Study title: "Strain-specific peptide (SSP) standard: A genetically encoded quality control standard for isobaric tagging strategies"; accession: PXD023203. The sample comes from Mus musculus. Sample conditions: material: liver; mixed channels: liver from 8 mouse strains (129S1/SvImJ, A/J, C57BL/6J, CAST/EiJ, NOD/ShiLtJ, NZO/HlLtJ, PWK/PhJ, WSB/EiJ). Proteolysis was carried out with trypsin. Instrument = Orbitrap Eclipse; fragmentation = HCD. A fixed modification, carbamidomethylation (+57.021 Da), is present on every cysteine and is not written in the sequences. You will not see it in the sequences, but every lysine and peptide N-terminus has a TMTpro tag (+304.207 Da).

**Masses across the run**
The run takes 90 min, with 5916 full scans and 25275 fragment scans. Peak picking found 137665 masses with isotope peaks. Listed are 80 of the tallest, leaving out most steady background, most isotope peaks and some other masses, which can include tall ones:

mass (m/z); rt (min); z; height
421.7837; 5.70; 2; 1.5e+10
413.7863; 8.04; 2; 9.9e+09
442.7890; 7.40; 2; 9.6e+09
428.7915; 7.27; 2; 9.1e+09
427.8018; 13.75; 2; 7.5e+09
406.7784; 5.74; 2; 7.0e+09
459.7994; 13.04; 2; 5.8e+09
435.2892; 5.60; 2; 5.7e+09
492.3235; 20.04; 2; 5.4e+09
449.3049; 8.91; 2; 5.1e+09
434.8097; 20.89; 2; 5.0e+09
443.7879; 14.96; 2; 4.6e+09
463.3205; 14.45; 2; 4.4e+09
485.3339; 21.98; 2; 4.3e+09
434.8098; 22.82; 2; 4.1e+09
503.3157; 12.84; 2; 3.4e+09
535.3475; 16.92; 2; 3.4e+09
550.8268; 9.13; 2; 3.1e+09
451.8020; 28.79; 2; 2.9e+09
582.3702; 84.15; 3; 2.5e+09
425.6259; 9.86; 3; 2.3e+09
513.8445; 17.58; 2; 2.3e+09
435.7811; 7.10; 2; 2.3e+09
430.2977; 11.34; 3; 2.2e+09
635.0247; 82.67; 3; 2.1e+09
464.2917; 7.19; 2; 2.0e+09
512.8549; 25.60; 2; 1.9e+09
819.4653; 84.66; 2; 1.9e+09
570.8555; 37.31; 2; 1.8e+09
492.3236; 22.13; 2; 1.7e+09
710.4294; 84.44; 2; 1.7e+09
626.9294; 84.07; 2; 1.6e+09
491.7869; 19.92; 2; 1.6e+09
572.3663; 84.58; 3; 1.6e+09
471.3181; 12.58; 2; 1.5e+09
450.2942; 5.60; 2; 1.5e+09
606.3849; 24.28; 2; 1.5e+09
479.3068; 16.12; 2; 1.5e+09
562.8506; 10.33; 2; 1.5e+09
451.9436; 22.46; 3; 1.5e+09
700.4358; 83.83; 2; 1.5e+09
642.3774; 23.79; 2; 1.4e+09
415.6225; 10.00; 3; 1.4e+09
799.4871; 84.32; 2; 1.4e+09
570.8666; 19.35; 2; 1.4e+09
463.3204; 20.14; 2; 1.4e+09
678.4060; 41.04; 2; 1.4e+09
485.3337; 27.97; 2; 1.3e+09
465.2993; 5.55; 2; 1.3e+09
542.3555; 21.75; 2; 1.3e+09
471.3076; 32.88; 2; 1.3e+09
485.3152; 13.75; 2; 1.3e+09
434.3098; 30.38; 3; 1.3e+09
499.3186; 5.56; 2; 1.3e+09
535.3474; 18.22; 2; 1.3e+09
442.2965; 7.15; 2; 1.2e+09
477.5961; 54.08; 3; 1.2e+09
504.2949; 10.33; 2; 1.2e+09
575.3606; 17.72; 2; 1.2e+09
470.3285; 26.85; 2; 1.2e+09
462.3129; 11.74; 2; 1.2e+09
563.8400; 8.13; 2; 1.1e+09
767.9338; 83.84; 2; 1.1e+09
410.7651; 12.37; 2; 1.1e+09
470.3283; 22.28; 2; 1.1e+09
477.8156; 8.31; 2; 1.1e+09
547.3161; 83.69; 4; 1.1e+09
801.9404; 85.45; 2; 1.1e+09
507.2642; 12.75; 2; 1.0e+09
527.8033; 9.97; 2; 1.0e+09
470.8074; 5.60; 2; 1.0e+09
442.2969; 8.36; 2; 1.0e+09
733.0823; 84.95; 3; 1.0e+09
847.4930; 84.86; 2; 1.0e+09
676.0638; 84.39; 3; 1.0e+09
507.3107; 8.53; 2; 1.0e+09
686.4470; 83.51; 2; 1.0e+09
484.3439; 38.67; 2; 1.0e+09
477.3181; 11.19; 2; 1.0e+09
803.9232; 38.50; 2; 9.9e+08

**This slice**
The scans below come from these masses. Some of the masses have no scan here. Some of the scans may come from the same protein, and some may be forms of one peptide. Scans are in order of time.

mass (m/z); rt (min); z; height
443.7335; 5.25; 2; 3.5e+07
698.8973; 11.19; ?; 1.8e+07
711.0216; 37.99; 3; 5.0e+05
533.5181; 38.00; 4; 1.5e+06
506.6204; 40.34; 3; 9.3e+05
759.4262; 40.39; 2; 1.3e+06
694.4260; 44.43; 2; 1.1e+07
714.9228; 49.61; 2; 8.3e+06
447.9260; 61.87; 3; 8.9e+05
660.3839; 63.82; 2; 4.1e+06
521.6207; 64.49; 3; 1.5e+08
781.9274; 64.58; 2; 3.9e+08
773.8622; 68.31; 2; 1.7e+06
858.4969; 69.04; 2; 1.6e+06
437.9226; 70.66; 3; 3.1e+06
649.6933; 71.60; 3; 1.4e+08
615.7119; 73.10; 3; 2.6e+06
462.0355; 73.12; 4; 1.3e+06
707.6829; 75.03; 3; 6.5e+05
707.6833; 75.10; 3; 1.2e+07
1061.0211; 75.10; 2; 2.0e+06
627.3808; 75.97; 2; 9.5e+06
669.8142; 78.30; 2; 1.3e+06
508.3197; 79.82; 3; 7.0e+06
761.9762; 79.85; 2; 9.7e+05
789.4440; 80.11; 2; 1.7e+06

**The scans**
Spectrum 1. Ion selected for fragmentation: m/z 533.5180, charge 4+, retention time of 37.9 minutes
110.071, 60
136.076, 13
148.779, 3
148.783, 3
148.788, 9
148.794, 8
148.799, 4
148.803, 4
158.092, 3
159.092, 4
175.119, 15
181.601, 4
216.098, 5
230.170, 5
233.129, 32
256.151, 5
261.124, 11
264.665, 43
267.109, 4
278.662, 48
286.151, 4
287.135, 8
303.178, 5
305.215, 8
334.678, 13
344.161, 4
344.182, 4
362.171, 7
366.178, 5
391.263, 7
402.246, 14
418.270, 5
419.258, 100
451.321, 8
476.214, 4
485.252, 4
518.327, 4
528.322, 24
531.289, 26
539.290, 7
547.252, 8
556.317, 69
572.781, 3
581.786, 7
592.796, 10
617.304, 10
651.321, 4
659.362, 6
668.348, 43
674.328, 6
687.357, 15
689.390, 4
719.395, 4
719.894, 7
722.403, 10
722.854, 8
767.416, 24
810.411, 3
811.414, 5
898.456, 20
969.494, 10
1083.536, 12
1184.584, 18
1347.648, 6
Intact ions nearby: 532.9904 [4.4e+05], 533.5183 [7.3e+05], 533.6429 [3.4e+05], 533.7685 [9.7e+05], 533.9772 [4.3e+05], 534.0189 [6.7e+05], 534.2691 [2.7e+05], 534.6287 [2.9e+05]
Matched peaks:
y1+ +R 175.119
y2+ +Q 303.178
y3+ +V 402.246
y4+ +E 531.289
y5+ +H 668.348
y5++ 334.678
y6+ +V 767.416
y7+ +M 898.456
y8+ +A 969.494
y8++ 485.252
y9+ +N 1083.536
y10+ +T 1184.584
y10++ 592.796
y11+ +Y 1347.648
y11++ 674.328
y12++ +P 722.854
b1+ +N 419.258
b2+ +H 556.317
b2++ 278.662
b3+ +M 687.357
b3++ 344.182
b7++ 581.786
b8++ +A 617.304
y1-NH3+ 158.092
y2-NH3+ 286.151
y5-NH3+ 651.321
b2-NH3+ 539.290
b7-H2O++ 572.781
a1+ 391.263
a2+ 528.322
a3+ 659.362
int TN 216.098
int PY-CO 233.129
int PY 261.124
int HE 267.109
int TNA 287.135
int PYT-H2O 344.161
int PYT 362.171
int VHE 366.178
int PYTN 476.214
int PYTNA 547.252
H immonium 110.071
Y immonium 136.076
intact tag 305.215
Match: NHMPYTNAMVHEVQR (0.99)

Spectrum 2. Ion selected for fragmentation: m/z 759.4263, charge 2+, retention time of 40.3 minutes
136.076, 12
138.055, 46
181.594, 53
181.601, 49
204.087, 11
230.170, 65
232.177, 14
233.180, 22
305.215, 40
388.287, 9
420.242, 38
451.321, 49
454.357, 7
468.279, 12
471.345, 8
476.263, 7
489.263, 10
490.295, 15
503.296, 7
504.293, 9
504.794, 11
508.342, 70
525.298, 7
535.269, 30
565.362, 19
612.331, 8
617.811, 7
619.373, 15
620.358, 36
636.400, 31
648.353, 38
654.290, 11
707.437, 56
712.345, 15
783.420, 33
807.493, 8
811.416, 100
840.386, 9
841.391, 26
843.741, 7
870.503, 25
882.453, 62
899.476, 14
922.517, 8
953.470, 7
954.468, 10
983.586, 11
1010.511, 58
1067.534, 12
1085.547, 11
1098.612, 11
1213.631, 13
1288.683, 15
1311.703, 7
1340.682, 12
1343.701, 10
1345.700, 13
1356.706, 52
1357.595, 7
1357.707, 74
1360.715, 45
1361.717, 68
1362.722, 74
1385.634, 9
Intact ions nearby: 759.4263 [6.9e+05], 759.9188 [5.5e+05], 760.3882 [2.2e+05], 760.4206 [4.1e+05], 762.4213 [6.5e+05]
Matched peaks:
y1+ +K 451.321
y2+ +G 508.342
y3+ +Q 636.400
y4+ +A 707.437
y5+ +Y 870.503
y6+ +L 983.586
y7+ +S[+27.9949] 1098.612
b1+ +D 420.242
b2+ +S[+27.9949] 535.269
b3+ +L 648.353
b4+ +Y 811.416
b5+ +A 882.453
b6+ +Q 1010.511
b7+ +G 1067.534
y3-NH3+ 619.373
a3+ 620.358
a4+ 783.420
Y immonium 136.076
intact tag 305.215
Match: DS[+27.9949]LYAQGK (0.90)

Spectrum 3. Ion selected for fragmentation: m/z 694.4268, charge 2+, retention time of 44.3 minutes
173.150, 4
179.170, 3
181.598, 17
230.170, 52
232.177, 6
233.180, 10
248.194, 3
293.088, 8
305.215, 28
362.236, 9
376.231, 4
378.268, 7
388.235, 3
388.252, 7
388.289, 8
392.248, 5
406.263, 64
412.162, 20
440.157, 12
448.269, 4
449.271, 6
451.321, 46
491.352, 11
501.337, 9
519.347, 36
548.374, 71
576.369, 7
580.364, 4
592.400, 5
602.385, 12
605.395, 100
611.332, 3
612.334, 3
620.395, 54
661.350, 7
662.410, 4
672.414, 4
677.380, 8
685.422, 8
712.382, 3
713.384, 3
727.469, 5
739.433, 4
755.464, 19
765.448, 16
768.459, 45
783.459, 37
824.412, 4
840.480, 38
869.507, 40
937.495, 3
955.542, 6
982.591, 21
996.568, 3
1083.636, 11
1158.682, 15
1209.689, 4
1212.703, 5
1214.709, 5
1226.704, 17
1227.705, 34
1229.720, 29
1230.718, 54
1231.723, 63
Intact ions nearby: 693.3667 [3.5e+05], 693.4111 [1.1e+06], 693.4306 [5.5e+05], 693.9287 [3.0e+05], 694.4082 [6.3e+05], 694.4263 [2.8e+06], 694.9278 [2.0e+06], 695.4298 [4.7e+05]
Matched peaks:
y1+ +K 451.321
y5+ 869.507
y6+ +I 982.591
b1+ +T 406.263
b2+ +I 519.347
b4+ +VM[+15.9949] 765.448
y3-H2O+ 605.395
b2-H2O+ 501.337
a1+ 378.268
a2+ 491.352
precursor-H2O++ 685.422
intact tag 305.215
Match: TIVM[+15.9949]ATK (0.75); else another sequence or form (0.25)

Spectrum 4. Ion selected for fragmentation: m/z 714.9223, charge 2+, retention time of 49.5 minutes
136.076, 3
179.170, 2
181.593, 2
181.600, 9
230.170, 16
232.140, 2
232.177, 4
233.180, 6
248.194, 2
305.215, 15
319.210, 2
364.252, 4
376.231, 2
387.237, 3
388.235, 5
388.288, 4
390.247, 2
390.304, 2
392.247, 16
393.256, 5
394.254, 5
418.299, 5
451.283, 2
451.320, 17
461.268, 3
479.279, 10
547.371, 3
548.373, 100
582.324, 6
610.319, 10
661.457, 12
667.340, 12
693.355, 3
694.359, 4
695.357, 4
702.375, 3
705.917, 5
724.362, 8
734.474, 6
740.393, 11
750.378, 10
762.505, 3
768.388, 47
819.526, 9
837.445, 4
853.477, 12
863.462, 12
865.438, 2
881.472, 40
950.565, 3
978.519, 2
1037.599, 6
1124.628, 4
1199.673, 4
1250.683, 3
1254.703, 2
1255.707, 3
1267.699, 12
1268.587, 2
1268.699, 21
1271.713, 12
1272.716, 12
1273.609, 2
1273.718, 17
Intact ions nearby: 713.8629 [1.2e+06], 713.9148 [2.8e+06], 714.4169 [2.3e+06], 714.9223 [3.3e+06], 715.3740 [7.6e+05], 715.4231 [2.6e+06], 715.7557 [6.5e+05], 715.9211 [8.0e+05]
Matched peaks:
y1+ +K 451.320
y2+ +P 548.373
y3+ +L 661.457
y4+ +T 762.505
y5+ +G 819.526
y6+ +M 950.565
y7+ +S 1037.599
b1+ +S 392.247
b2+ +S 479.279
b3+ +M 610.319
b4+ +G 667.340
b5+ +T 768.388
b6+ +L 881.472
b7+ +P 978.519
b2-H2O+ 461.268
b5-H2O+ 750.378
b6-H2O+ 863.462
a1+ 364.252
a2+ 451.283
a3+ 582.324
a5+ 740.393
a6+ 853.477
precursor-H2O++ 705.917
intact tag 305.215
b1+ M+1 393.256
Match: SSMGTLPK (0.99)

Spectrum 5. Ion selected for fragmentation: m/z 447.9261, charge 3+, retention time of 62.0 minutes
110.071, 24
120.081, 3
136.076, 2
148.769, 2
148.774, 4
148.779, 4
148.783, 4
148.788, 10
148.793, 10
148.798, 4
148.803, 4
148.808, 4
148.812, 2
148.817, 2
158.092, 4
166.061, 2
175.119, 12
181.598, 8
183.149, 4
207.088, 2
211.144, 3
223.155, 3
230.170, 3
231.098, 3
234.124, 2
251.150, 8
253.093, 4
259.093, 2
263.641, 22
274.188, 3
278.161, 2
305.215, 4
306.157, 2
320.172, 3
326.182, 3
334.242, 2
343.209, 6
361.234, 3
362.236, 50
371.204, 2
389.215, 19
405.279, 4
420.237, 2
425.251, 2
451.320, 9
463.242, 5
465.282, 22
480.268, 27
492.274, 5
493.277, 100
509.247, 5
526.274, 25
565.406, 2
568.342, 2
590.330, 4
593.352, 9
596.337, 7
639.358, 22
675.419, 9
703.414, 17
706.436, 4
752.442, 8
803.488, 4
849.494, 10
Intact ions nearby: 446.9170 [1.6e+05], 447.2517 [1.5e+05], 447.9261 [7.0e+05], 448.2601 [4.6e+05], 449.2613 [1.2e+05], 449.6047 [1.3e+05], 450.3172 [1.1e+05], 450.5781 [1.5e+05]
Matched peaks:
y1+ +R 175.119
y2+ +V 274.188
y3+ +S[+27.9949] 389.215
y4+ +H 526.274
y4++ 263.641
y5+ +L 639.358
y6+ +L 752.442
y7+ +P 849.494
y7++ 425.251
b1+ +G 362.236
b2+ +M 493.277
b3+ +P 590.330
b4+ +L 703.414
y1-NH3+ 158.092
y3-H2O+ 371.204
y4-NH3+ 509.247
a1+ 334.242
a2+ 465.282
a4+ 675.419
int PL-CO 183.149
int PL 211.144
int LH-CO 223.155
int LH 251.150
int HS[+27.9949] 253.093
H immonium 110.071
intact tag 305.215
Match: GMPLLHS[+27.9949]VR (0.90)

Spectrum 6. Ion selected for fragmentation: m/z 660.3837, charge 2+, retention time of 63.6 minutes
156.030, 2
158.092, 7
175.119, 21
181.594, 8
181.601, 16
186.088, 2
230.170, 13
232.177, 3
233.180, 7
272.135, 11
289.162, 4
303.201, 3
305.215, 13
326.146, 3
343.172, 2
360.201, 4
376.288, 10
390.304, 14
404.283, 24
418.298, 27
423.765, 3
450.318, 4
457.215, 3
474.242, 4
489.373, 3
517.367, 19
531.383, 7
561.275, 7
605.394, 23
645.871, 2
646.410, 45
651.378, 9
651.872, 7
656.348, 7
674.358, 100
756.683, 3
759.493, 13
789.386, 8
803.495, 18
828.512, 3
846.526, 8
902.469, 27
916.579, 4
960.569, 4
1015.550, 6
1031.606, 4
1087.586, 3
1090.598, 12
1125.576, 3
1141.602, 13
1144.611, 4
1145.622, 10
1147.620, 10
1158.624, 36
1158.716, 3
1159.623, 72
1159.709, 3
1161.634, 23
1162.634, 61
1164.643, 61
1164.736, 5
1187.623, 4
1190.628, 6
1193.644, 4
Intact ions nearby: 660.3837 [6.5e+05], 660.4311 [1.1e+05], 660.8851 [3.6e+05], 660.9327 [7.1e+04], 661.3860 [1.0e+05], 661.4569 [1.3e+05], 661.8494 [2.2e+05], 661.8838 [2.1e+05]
Matched peaks:
y1+ +R 175.119
y2+ +N 289.162
y3+ +A 360.201
y4+ +N 474.242
y5+ +S 561.275
y6+ +L 674.358
y7+ +D 789.386
y8+ +I 902.469
b1+ +I 418.298
b2+ +I 531.383
b3+ +D 646.410
b4+ +L 759.493
b5+ +S 846.526
b6+ +N 960.569
b7+ +A 1031.606
y1-NH3+ 158.092
y2-NH3+ 272.135
y3-NH3+ 343.172
y4-NH3+ 457.215
y6-H2O+ 656.348
b5-H2O+ 828.512
a1+ 390.304
precursor-H2O++ 651.378
precursor-NH3++ 651.872
int NA 186.088
intact tag 305.215
Match: IIDLSNANR (0.99)

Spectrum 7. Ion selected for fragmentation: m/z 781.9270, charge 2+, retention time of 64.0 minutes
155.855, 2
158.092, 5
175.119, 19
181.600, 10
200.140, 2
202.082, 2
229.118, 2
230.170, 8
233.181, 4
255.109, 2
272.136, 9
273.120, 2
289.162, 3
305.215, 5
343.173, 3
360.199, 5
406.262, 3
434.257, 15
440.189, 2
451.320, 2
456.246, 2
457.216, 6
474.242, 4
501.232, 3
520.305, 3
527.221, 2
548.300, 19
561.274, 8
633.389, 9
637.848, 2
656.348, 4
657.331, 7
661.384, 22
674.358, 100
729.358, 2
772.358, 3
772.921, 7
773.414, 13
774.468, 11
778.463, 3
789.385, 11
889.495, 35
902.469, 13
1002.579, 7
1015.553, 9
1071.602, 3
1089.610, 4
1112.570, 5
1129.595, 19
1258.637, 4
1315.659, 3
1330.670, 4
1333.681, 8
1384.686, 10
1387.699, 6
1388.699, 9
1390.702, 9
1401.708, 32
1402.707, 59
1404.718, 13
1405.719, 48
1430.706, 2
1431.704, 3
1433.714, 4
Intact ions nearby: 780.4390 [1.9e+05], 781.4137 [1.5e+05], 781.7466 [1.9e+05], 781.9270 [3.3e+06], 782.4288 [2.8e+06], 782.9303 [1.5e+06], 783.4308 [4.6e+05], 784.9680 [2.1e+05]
Against scan 6, the neutral mass is about 243.09 Da heavier. Shared peaks include scan 6's y1+, y2+, y3+, y4+, y5+, y6+, y7+ and y8+. Shifted by that mass: scan 6's b1+ to 661.384 (b3+ here), b2+ to 774.468 (b4+ here), b3+ to 889.495 (b5+ here), b4+ to 1002.579 (b6+ here), b5+ to 1089.610 (b7+ here).
Matched peaks:
y1+ +R 175.119
y2+ +N 289.162
y3+ +A 360.199
y4+ +N 474.242
y5+ +S 561.274
y6+ +L 674.358
y7+ +D 789.385
y8+ +I 902.469
y9+ +I 1015.553
y10+ +N 1129.595
b1+ +E 434.257
b2+ +N 548.300
b3+ +I 661.384
b4+ +I 774.468
b5+ +D 889.495
b6+ +L 1002.579
b7+ +S 1089.610
y1-NH3+ 158.092
y2-NH3+ 272.136
y3-NH3+ 343.173
y4-NH3+ 457.216
y6-H2O+ 656.348
y6-NH3+ 657.331
y7-NH3+ 772.358
y10-NH3+ 1112.570
b7-H2O+ 1071.602
a1+ 406.262
a2+ 520.305
a3+ 633.389
precursor-H2O++ 772.921
precursor-NH3++ 773.414
int SN 202.082
int ID 229.118
int SNA-H2O 255.109
int SNA 273.120
int NIID 456.246
intact tag 305.215
Match: ENIIDLSNANR (0.99)

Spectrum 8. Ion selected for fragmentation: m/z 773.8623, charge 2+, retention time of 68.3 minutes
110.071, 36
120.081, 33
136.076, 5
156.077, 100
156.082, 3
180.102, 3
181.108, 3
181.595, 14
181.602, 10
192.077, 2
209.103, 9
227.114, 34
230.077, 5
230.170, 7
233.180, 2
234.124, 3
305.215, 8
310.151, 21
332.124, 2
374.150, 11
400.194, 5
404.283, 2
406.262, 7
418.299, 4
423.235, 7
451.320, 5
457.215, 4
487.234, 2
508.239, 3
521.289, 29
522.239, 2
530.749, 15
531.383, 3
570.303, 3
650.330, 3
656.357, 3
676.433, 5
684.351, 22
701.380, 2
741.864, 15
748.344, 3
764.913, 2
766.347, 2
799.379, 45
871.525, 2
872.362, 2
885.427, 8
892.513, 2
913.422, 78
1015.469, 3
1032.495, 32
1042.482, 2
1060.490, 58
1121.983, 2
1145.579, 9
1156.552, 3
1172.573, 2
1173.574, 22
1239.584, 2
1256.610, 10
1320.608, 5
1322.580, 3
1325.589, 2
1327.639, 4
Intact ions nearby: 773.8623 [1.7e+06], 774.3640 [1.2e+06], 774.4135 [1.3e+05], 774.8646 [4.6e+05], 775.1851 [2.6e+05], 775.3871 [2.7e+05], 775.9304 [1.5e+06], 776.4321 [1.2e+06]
Matched peaks:
y1+ +H 156.077
y2+ +A 227.114
y3+ +M[+15.9949] 374.150
y4+ +L 487.234
y6+ +NF 748.344
b1+ +T 406.262
b2+ +D 521.289
b3+ +Y 684.351
b4+ +D 799.379
b5+ +N 913.422
b6+ +F 1060.490
b7+ +L 1173.574
b8+ +M[+15.9949] 1320.608
y2-H2O+ 209.103
y3-CH4SO+ 310.151
y4-CH4SO+ 423.235
y5-CH4SO+ 570.303
b6-H2O+ 1042.482
b7-NH3+ 1156.552
b8-CH4SO+ 1256.610
b9-CH4SO+ 1327.639
a3+ 656.357
a5+ 885.427
a6+ 1032.495
a7+ 1145.579
precursor-CH4SO++ 741.864
int DN 230.077
int NFLM[+15.9949] 522.239
H immonium 110.071
F immonium 120.081
Y immonium 136.076
intact tag 305.215
Match: TDYDNFLM[+15.9949]AH (0.99)

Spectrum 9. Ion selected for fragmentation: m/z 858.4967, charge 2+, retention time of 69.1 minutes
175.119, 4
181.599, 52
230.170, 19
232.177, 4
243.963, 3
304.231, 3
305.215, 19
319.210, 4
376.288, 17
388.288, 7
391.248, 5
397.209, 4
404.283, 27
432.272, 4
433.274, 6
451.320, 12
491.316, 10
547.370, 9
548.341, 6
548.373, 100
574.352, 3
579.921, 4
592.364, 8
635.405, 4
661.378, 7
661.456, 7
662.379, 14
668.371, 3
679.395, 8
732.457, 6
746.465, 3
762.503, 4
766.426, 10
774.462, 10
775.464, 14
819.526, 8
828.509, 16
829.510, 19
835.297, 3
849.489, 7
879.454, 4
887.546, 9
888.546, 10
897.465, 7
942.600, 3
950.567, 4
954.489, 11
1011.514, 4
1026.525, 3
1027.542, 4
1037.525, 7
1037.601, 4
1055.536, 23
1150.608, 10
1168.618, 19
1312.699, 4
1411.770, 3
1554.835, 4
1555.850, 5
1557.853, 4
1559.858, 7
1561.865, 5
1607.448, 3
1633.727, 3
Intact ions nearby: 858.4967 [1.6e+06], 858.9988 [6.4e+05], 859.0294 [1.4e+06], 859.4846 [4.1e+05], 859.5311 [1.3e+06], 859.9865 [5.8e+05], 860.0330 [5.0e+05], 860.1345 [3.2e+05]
Relative to scan 4, this peptide measures about 287.15 Da heavier. Recurring here: scan 4's y1+, y2+, y3+, y4+, y5+, y6+ and y7+. Shifted by that mass: scan 4's b1+ to 679.395 (b4+ here), b2+ to 766.426 (b5+ here), b3+ to 897.465 (b6+ here), b4+ to 954.489 (b7+ here), b5+ to 1055.536 (b8+ here).
Matched peaks:
y1+ +K 451.320
y2+ +P 548.373
y3+ +L 661.456
y4+ +T 762.503
y5+ +G 819.526
y6+ +M 950.567
y7+ +S 1037.601
y10+ +STS 1312.699
b1+ +V 404.283
b2+ +S 491.316
b3+ +T 592.364
b4+ +S 679.395
b5+ +S 766.426
b6+ +M 897.465
b7+ +G 954.489
b8+ +T 1055.536
b9+ +L 1168.618
b3-H2O+ 574.352
b4-H2O+ 661.378
b6-H2O+ 879.454
b8-H2O+ 1037.525
b9-H2O+ 1150.608
a1+ 376.288
a8+ 1027.542
precursor-H2O++ 849.489
intact tag 305.215
Match: VSTSSMGTLPK (0.99)

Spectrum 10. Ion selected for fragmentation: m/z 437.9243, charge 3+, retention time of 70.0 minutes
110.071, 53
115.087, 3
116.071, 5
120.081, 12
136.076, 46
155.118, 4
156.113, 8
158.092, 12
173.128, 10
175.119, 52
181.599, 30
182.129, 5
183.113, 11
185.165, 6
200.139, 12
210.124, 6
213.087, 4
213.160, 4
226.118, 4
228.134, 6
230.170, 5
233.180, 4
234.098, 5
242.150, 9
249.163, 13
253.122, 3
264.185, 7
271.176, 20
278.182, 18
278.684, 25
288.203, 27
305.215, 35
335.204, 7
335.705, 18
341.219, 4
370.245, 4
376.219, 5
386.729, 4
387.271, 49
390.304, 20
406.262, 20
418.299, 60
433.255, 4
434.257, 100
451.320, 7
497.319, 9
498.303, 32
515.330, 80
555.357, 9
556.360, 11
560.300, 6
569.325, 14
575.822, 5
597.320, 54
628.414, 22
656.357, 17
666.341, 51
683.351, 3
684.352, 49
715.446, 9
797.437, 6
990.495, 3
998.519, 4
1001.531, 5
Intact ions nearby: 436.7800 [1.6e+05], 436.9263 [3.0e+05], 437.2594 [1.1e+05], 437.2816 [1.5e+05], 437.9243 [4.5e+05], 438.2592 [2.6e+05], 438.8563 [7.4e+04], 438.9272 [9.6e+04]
Matched peaks:
y1+ +R 175.119
y2+ +L 288.203
y3+ +V 387.271
y4+ +Q 515.330
y5+ +L 628.414
y6+ +S 715.446
b1+ +E 434.257
b2+ +Y 597.320
b3+ +S 684.352
b4+ +L 797.437
y1-NH3+ 158.092
y2-NH3+ 271.176
y3-NH3+ 370.245
y4-H2O+ 497.319
y4-NH3+ 498.303
b3-H2O+ 666.341
a1+ 406.262
a2+ 569.325
a3+ 656.357
int VL-CO 185.165
int QV-CO 200.139
int VL 213.160
int QV 228.134
int LQ 242.150
int LQV 341.219
Y immonium 136.076
intact tag 305.215
Match: EYSLQVLR (0.99)

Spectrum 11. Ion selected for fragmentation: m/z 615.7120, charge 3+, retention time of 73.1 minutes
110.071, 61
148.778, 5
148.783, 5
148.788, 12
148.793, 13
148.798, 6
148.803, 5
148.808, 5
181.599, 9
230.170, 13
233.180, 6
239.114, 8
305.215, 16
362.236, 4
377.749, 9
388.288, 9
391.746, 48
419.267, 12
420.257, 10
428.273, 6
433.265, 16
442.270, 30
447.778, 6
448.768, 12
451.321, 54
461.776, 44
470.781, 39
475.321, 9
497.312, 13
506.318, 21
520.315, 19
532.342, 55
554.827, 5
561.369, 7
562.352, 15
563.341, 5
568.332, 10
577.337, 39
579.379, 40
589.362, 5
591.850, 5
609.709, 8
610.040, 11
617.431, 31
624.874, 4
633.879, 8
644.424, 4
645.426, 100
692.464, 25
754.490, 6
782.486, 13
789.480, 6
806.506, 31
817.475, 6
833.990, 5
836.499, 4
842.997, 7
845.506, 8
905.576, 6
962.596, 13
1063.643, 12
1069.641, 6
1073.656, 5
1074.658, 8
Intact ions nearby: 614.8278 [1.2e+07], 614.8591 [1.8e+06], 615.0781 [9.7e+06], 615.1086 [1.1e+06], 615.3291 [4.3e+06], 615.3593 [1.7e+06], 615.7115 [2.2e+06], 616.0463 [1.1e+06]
Matched peaks:
y1+ +K 451.321
y2+ +Q 579.379
y3+ +L 692.464
y4+ +N 806.506
y5+ +V 905.576
y6+ +G 962.596
y7+ +T 1063.643
b1+ +G 362.236
b2+ +L 475.321
b3+ +G 532.342
b4+ +I 645.426
b5+ +H 782.486
b5++ 391.746
b6++ +T 442.270
b7++ +G 470.781
b8++ +V 520.315
b9++ +N 577.337
b10++ +L 633.879
y2-H2O+ 561.369
y2-NH3+ 562.352
y4-NH3+ 789.480
y8-H2O++ 591.850
b6-H2O++ 433.265
b7-H2O++ 461.776
b9-H2O++ 568.332
b10-H2O++ 624.874
a4+ 617.431
a5+ 754.490
precursor-H2O+++ 609.709
precursor-NH3+++ 610.040
int HT 239.114
H immonium 110.071
intact tag 305.215
Match: GLGIHTGVNLQK (0.99)

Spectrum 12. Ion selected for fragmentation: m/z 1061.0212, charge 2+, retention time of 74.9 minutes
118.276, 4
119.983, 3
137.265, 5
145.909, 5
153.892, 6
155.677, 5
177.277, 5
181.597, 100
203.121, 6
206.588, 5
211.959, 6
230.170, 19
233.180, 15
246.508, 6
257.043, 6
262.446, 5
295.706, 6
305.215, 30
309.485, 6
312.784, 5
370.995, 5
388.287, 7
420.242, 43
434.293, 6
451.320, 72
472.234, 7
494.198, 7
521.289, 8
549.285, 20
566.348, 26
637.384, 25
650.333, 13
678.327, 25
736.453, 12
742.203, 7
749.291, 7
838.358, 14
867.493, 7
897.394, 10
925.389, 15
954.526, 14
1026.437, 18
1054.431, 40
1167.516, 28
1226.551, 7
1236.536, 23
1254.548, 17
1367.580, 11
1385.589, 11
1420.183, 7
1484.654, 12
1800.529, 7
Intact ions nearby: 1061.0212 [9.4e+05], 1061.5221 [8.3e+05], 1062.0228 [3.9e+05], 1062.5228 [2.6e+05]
Matched peaks:
y1+ +K 451.320
y2+ +D 566.348
y3+ +A 637.384
y4+ +V 736.453
y5+ +M 867.493
y6+ +S 954.526
b1+ +D 420.242
b2+ +E 549.285
b3+ +E 678.327
b4+ +C 838.358
b5+ +S 925.389
b6+ +E 1054.431
b7+ +L 1167.516
b8+ +S 1254.548
b9+ +M 1385.589
b10+ +V 1484.654
y1-NH3+ 434.293
b8-H2O+ 1236.536
b9-H2O+ 1367.580
a2+ 521.289
a3+ 650.333
a5+ 897.394
a6+ 1026.437
a8+ 1226.551
intact tag 305.215
Match: DEECSELSMVADK (0.99)

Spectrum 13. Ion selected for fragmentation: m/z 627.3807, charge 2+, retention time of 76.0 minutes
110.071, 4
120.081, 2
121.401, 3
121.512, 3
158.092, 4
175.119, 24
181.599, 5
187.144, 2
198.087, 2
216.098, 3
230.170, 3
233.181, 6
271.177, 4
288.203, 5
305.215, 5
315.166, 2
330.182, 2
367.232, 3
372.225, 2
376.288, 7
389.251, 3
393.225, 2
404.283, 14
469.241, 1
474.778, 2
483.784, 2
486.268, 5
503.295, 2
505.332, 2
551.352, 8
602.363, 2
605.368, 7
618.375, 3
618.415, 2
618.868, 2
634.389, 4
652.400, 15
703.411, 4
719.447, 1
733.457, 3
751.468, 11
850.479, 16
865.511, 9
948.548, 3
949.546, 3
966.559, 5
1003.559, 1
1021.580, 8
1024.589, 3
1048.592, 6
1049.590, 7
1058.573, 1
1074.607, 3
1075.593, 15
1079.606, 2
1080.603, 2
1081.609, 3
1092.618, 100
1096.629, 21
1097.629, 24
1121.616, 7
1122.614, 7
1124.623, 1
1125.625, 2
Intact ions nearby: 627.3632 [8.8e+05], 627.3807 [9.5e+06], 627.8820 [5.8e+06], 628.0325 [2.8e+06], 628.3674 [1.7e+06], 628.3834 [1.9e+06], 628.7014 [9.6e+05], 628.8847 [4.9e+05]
Matched peaks:
y1+ +R 175.119
y2+ +L 288.203
y3+ +T 389.251
y4+ +N 503.295
y5+ +V 602.363
y6+ +T 703.411
y7+ +F 850.479
b1+ +V 404.283
b2+ +F 551.352
b3+ +T 652.400
b4+ +V 751.468
b5+ +N 865.511
b6+ +T 966.559
y1-NH3+ 158.092
y2-NH3+ 271.177
y3-NH3+ 372.225
y4-NH3+ 486.268
b3-H2O+ 634.389
b4-H2O+ 733.457
b6-H2O+ 948.548
a1+ 376.288
precursor-H2O++ 618.375
precursor-NH3++ 618.868
int TVN 315.166
F immonium 120.081
intact tag 305.215
b6-H2O+ M+1 949.546
Match: VFTVNTLR (0.99)

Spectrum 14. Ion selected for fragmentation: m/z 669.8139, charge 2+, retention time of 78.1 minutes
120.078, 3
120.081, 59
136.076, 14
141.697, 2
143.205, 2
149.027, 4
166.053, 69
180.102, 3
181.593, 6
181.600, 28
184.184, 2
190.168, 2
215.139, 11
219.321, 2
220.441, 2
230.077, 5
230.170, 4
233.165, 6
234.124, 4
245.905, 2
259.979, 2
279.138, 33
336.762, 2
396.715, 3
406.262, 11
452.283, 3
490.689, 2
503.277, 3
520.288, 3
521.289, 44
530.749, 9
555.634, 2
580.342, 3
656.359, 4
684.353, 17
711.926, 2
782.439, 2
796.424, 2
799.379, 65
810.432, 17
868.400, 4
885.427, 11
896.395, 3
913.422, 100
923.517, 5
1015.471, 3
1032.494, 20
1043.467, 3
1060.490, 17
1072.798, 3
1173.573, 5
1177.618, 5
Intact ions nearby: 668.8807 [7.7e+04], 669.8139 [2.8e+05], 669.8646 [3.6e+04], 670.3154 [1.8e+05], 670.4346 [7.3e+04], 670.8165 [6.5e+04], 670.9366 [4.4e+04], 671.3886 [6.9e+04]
Relative to scan 8, the neutral mass is about 208.10 Da lighter. The peaks in common include that scan's b1+, b2+, b3+, b4+, b5+, b6+ and b7+. Shifted by that mass: scan 8's y3+ to 166.053 (y1+ here), y4+ to 279.138 (y2+ here).
Matched peaks:
y1+ +M[+15.9949] 166.053
y2+ +L 279.138
b1+ +T 406.262
b2+ +D 521.289
b3+ +Y 684.353
b4+ +D 799.379
b5+ +N 913.422
b6+ +F 1060.490
b7+ +L 1173.573
y2-CH4SO+ 215.139
b2-H2O+ 503.277
b5-NH3+ 896.395
b6-NH3+ 1043.467
a3+ 656.359
a5+ 885.427
a6+ 1032.494
int DN 230.077
F immonium 120.081
Y immonium 136.076
Match: TDYDNFLM[+15.9949] (0.99)

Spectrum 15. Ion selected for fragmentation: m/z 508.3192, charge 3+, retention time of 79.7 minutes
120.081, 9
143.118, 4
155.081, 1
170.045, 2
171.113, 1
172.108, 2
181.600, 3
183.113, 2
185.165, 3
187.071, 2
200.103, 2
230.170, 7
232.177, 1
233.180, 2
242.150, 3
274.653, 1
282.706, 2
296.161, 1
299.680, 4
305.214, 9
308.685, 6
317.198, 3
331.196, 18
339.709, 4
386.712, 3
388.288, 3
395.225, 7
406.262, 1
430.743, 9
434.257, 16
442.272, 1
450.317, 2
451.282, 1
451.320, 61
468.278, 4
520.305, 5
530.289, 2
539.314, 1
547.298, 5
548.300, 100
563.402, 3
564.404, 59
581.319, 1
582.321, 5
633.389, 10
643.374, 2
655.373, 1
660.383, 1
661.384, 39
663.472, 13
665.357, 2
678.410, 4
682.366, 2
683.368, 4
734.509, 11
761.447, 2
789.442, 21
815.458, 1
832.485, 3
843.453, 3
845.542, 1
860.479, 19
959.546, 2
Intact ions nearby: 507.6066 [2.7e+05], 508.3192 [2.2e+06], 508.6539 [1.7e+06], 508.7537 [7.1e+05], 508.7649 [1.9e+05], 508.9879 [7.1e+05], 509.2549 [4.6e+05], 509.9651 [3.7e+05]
Matched peaks:
y1+ +K 451.320
y2+ +L 564.404
y2++ 282.706
y3+ +V 663.472
y4+ +A 734.509
b1+ +E 434.257
b2+ +N 548.300
b3+ +L 661.384
b4+ +Q 789.442
b5+ +A 860.479
b6+ +V 959.546
y5-NH3+ 845.542
b2-H2O+ 530.289
b3-H2O+ 643.374
b5-NH3+ 843.453
a1+ 406.262
a2+ 520.305
a3+ 633.389
a4+ 761.447
a5+ 832.485
int AV-CO 143.118
int AV 171.113
int QA-CO 172.108
int QA 200.103
int LQ 242.150
intact tag 305.214
Match: ENLQAVLK (0.99)

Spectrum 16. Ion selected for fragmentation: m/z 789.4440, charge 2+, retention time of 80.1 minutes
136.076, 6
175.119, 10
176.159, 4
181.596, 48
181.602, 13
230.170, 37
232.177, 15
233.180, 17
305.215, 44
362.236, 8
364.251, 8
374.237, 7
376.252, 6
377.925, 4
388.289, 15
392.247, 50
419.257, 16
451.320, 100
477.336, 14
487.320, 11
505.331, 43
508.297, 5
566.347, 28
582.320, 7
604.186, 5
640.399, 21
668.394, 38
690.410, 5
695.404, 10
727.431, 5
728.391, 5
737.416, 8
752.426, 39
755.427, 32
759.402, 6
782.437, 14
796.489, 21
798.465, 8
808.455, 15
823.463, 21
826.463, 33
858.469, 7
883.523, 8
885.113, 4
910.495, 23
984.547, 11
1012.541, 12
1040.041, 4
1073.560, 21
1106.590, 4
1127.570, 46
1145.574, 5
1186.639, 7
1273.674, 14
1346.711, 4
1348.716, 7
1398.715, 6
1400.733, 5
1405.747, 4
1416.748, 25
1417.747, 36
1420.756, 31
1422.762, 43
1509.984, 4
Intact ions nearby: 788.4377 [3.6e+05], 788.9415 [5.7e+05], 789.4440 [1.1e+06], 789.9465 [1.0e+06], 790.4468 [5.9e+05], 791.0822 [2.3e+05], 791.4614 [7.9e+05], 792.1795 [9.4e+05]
Matched peaks:
y1+ +K 451.320
y2+ +D 566.347
y3+ +W 752.426
y4+ +A 823.463
y5+ +S 910.495
y6+ +Y 1073.560
y7+ +L 1186.639
b1+ +S 392.247
b2+ +L 505.331
b3+ +Y 668.394
b4+ +S 755.427
b5+ +A 826.463
b6+ +W 1012.541
b7+ +D 1127.570
b2-H2O+ 487.320
b4-H2O+ 737.416
b5-H2O+ 808.455
a1+ 364.251
a2+ 477.336
a3+ 640.399
a4+ 727.431
a5+ 798.465
a6+ 984.547
Y immonium 136.076
intact tag 305.215
Match: SLYSAWDK (0.99)

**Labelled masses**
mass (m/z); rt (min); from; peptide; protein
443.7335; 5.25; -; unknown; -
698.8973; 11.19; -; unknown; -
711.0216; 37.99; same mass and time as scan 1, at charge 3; NHMPYTNAMVHEVQR; Cyp2c40
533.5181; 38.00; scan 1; NHMPYTNAMVHEVQR; Cyp2c40
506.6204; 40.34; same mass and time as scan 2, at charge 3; DS[+27.9949]LYAQGK; Rpl36a
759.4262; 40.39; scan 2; DS[+27.9949]LYAQGK; Rpl36a
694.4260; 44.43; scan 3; TIVM[+15.9949]ATK (uncertain); -
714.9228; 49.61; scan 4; SSMGTLPK; Hmgcl
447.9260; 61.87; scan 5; GMPLLHS[+27.9949]VR; Slc27a5
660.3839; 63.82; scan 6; IIDLSNANR; Mup11 (or a close relative)
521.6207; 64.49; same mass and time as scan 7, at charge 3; ENIIDLSNANR; Mup11 (or a close relative)
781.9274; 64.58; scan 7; ENIIDLSNANR; Mup11 (or a close relative)
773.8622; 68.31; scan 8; TDYDNFLM[+15.9949]AH; Mup11 (or a close relative)
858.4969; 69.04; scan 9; VSTSSMGTLPK; Hmgcl
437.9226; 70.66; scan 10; EYSLQVLR; Shmt2
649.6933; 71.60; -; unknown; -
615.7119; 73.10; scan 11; GLGIHTGVNLQK; Hmgcl
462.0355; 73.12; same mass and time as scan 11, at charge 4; GLGIHTGVNLQK; Hmgcl
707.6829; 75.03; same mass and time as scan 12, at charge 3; DEECSELSMVADK; Mup11 (or a close relative)
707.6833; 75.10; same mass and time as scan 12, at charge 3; DEECSELSMVADK; Mup11 (or a close relative)
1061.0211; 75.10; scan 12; DEECSELSMVADK; Mup11 (or a close relative)
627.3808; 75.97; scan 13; VFTVNTLR; Cyp2c40
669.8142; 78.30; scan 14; TDYDNFLM[+15.9949]; Mup11 (or a close relative)
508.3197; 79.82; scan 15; ENLQAVLK; Ces2c
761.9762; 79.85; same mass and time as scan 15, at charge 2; ENLQAVLK; Ces2c
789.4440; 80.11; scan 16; SLYSAWDK; Selenbp1

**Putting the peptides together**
- Scans 1 and 13: 2 peptides of Cytochrome P450 2C40 (Cyp2c40, P56657). These scans cover residues 125-132 and 343-357 of its 491 residues.
- Scans 4, 9 and 11: 3 peptides of Hydroxymethylglutaryl-CoA lyase, mitochondrial (Hmgcl, P38060). These scans cover residues 21-31 and 287-298 of its 325 residues.
- Scans 6, 7, 8, 12 and 14: 5 peptides of Major urinary protein 11 (Mup11, P04938). These scans cover residues 80-92, 114-123 and 165-175 of its 181 residues. Each could also come from a close relative.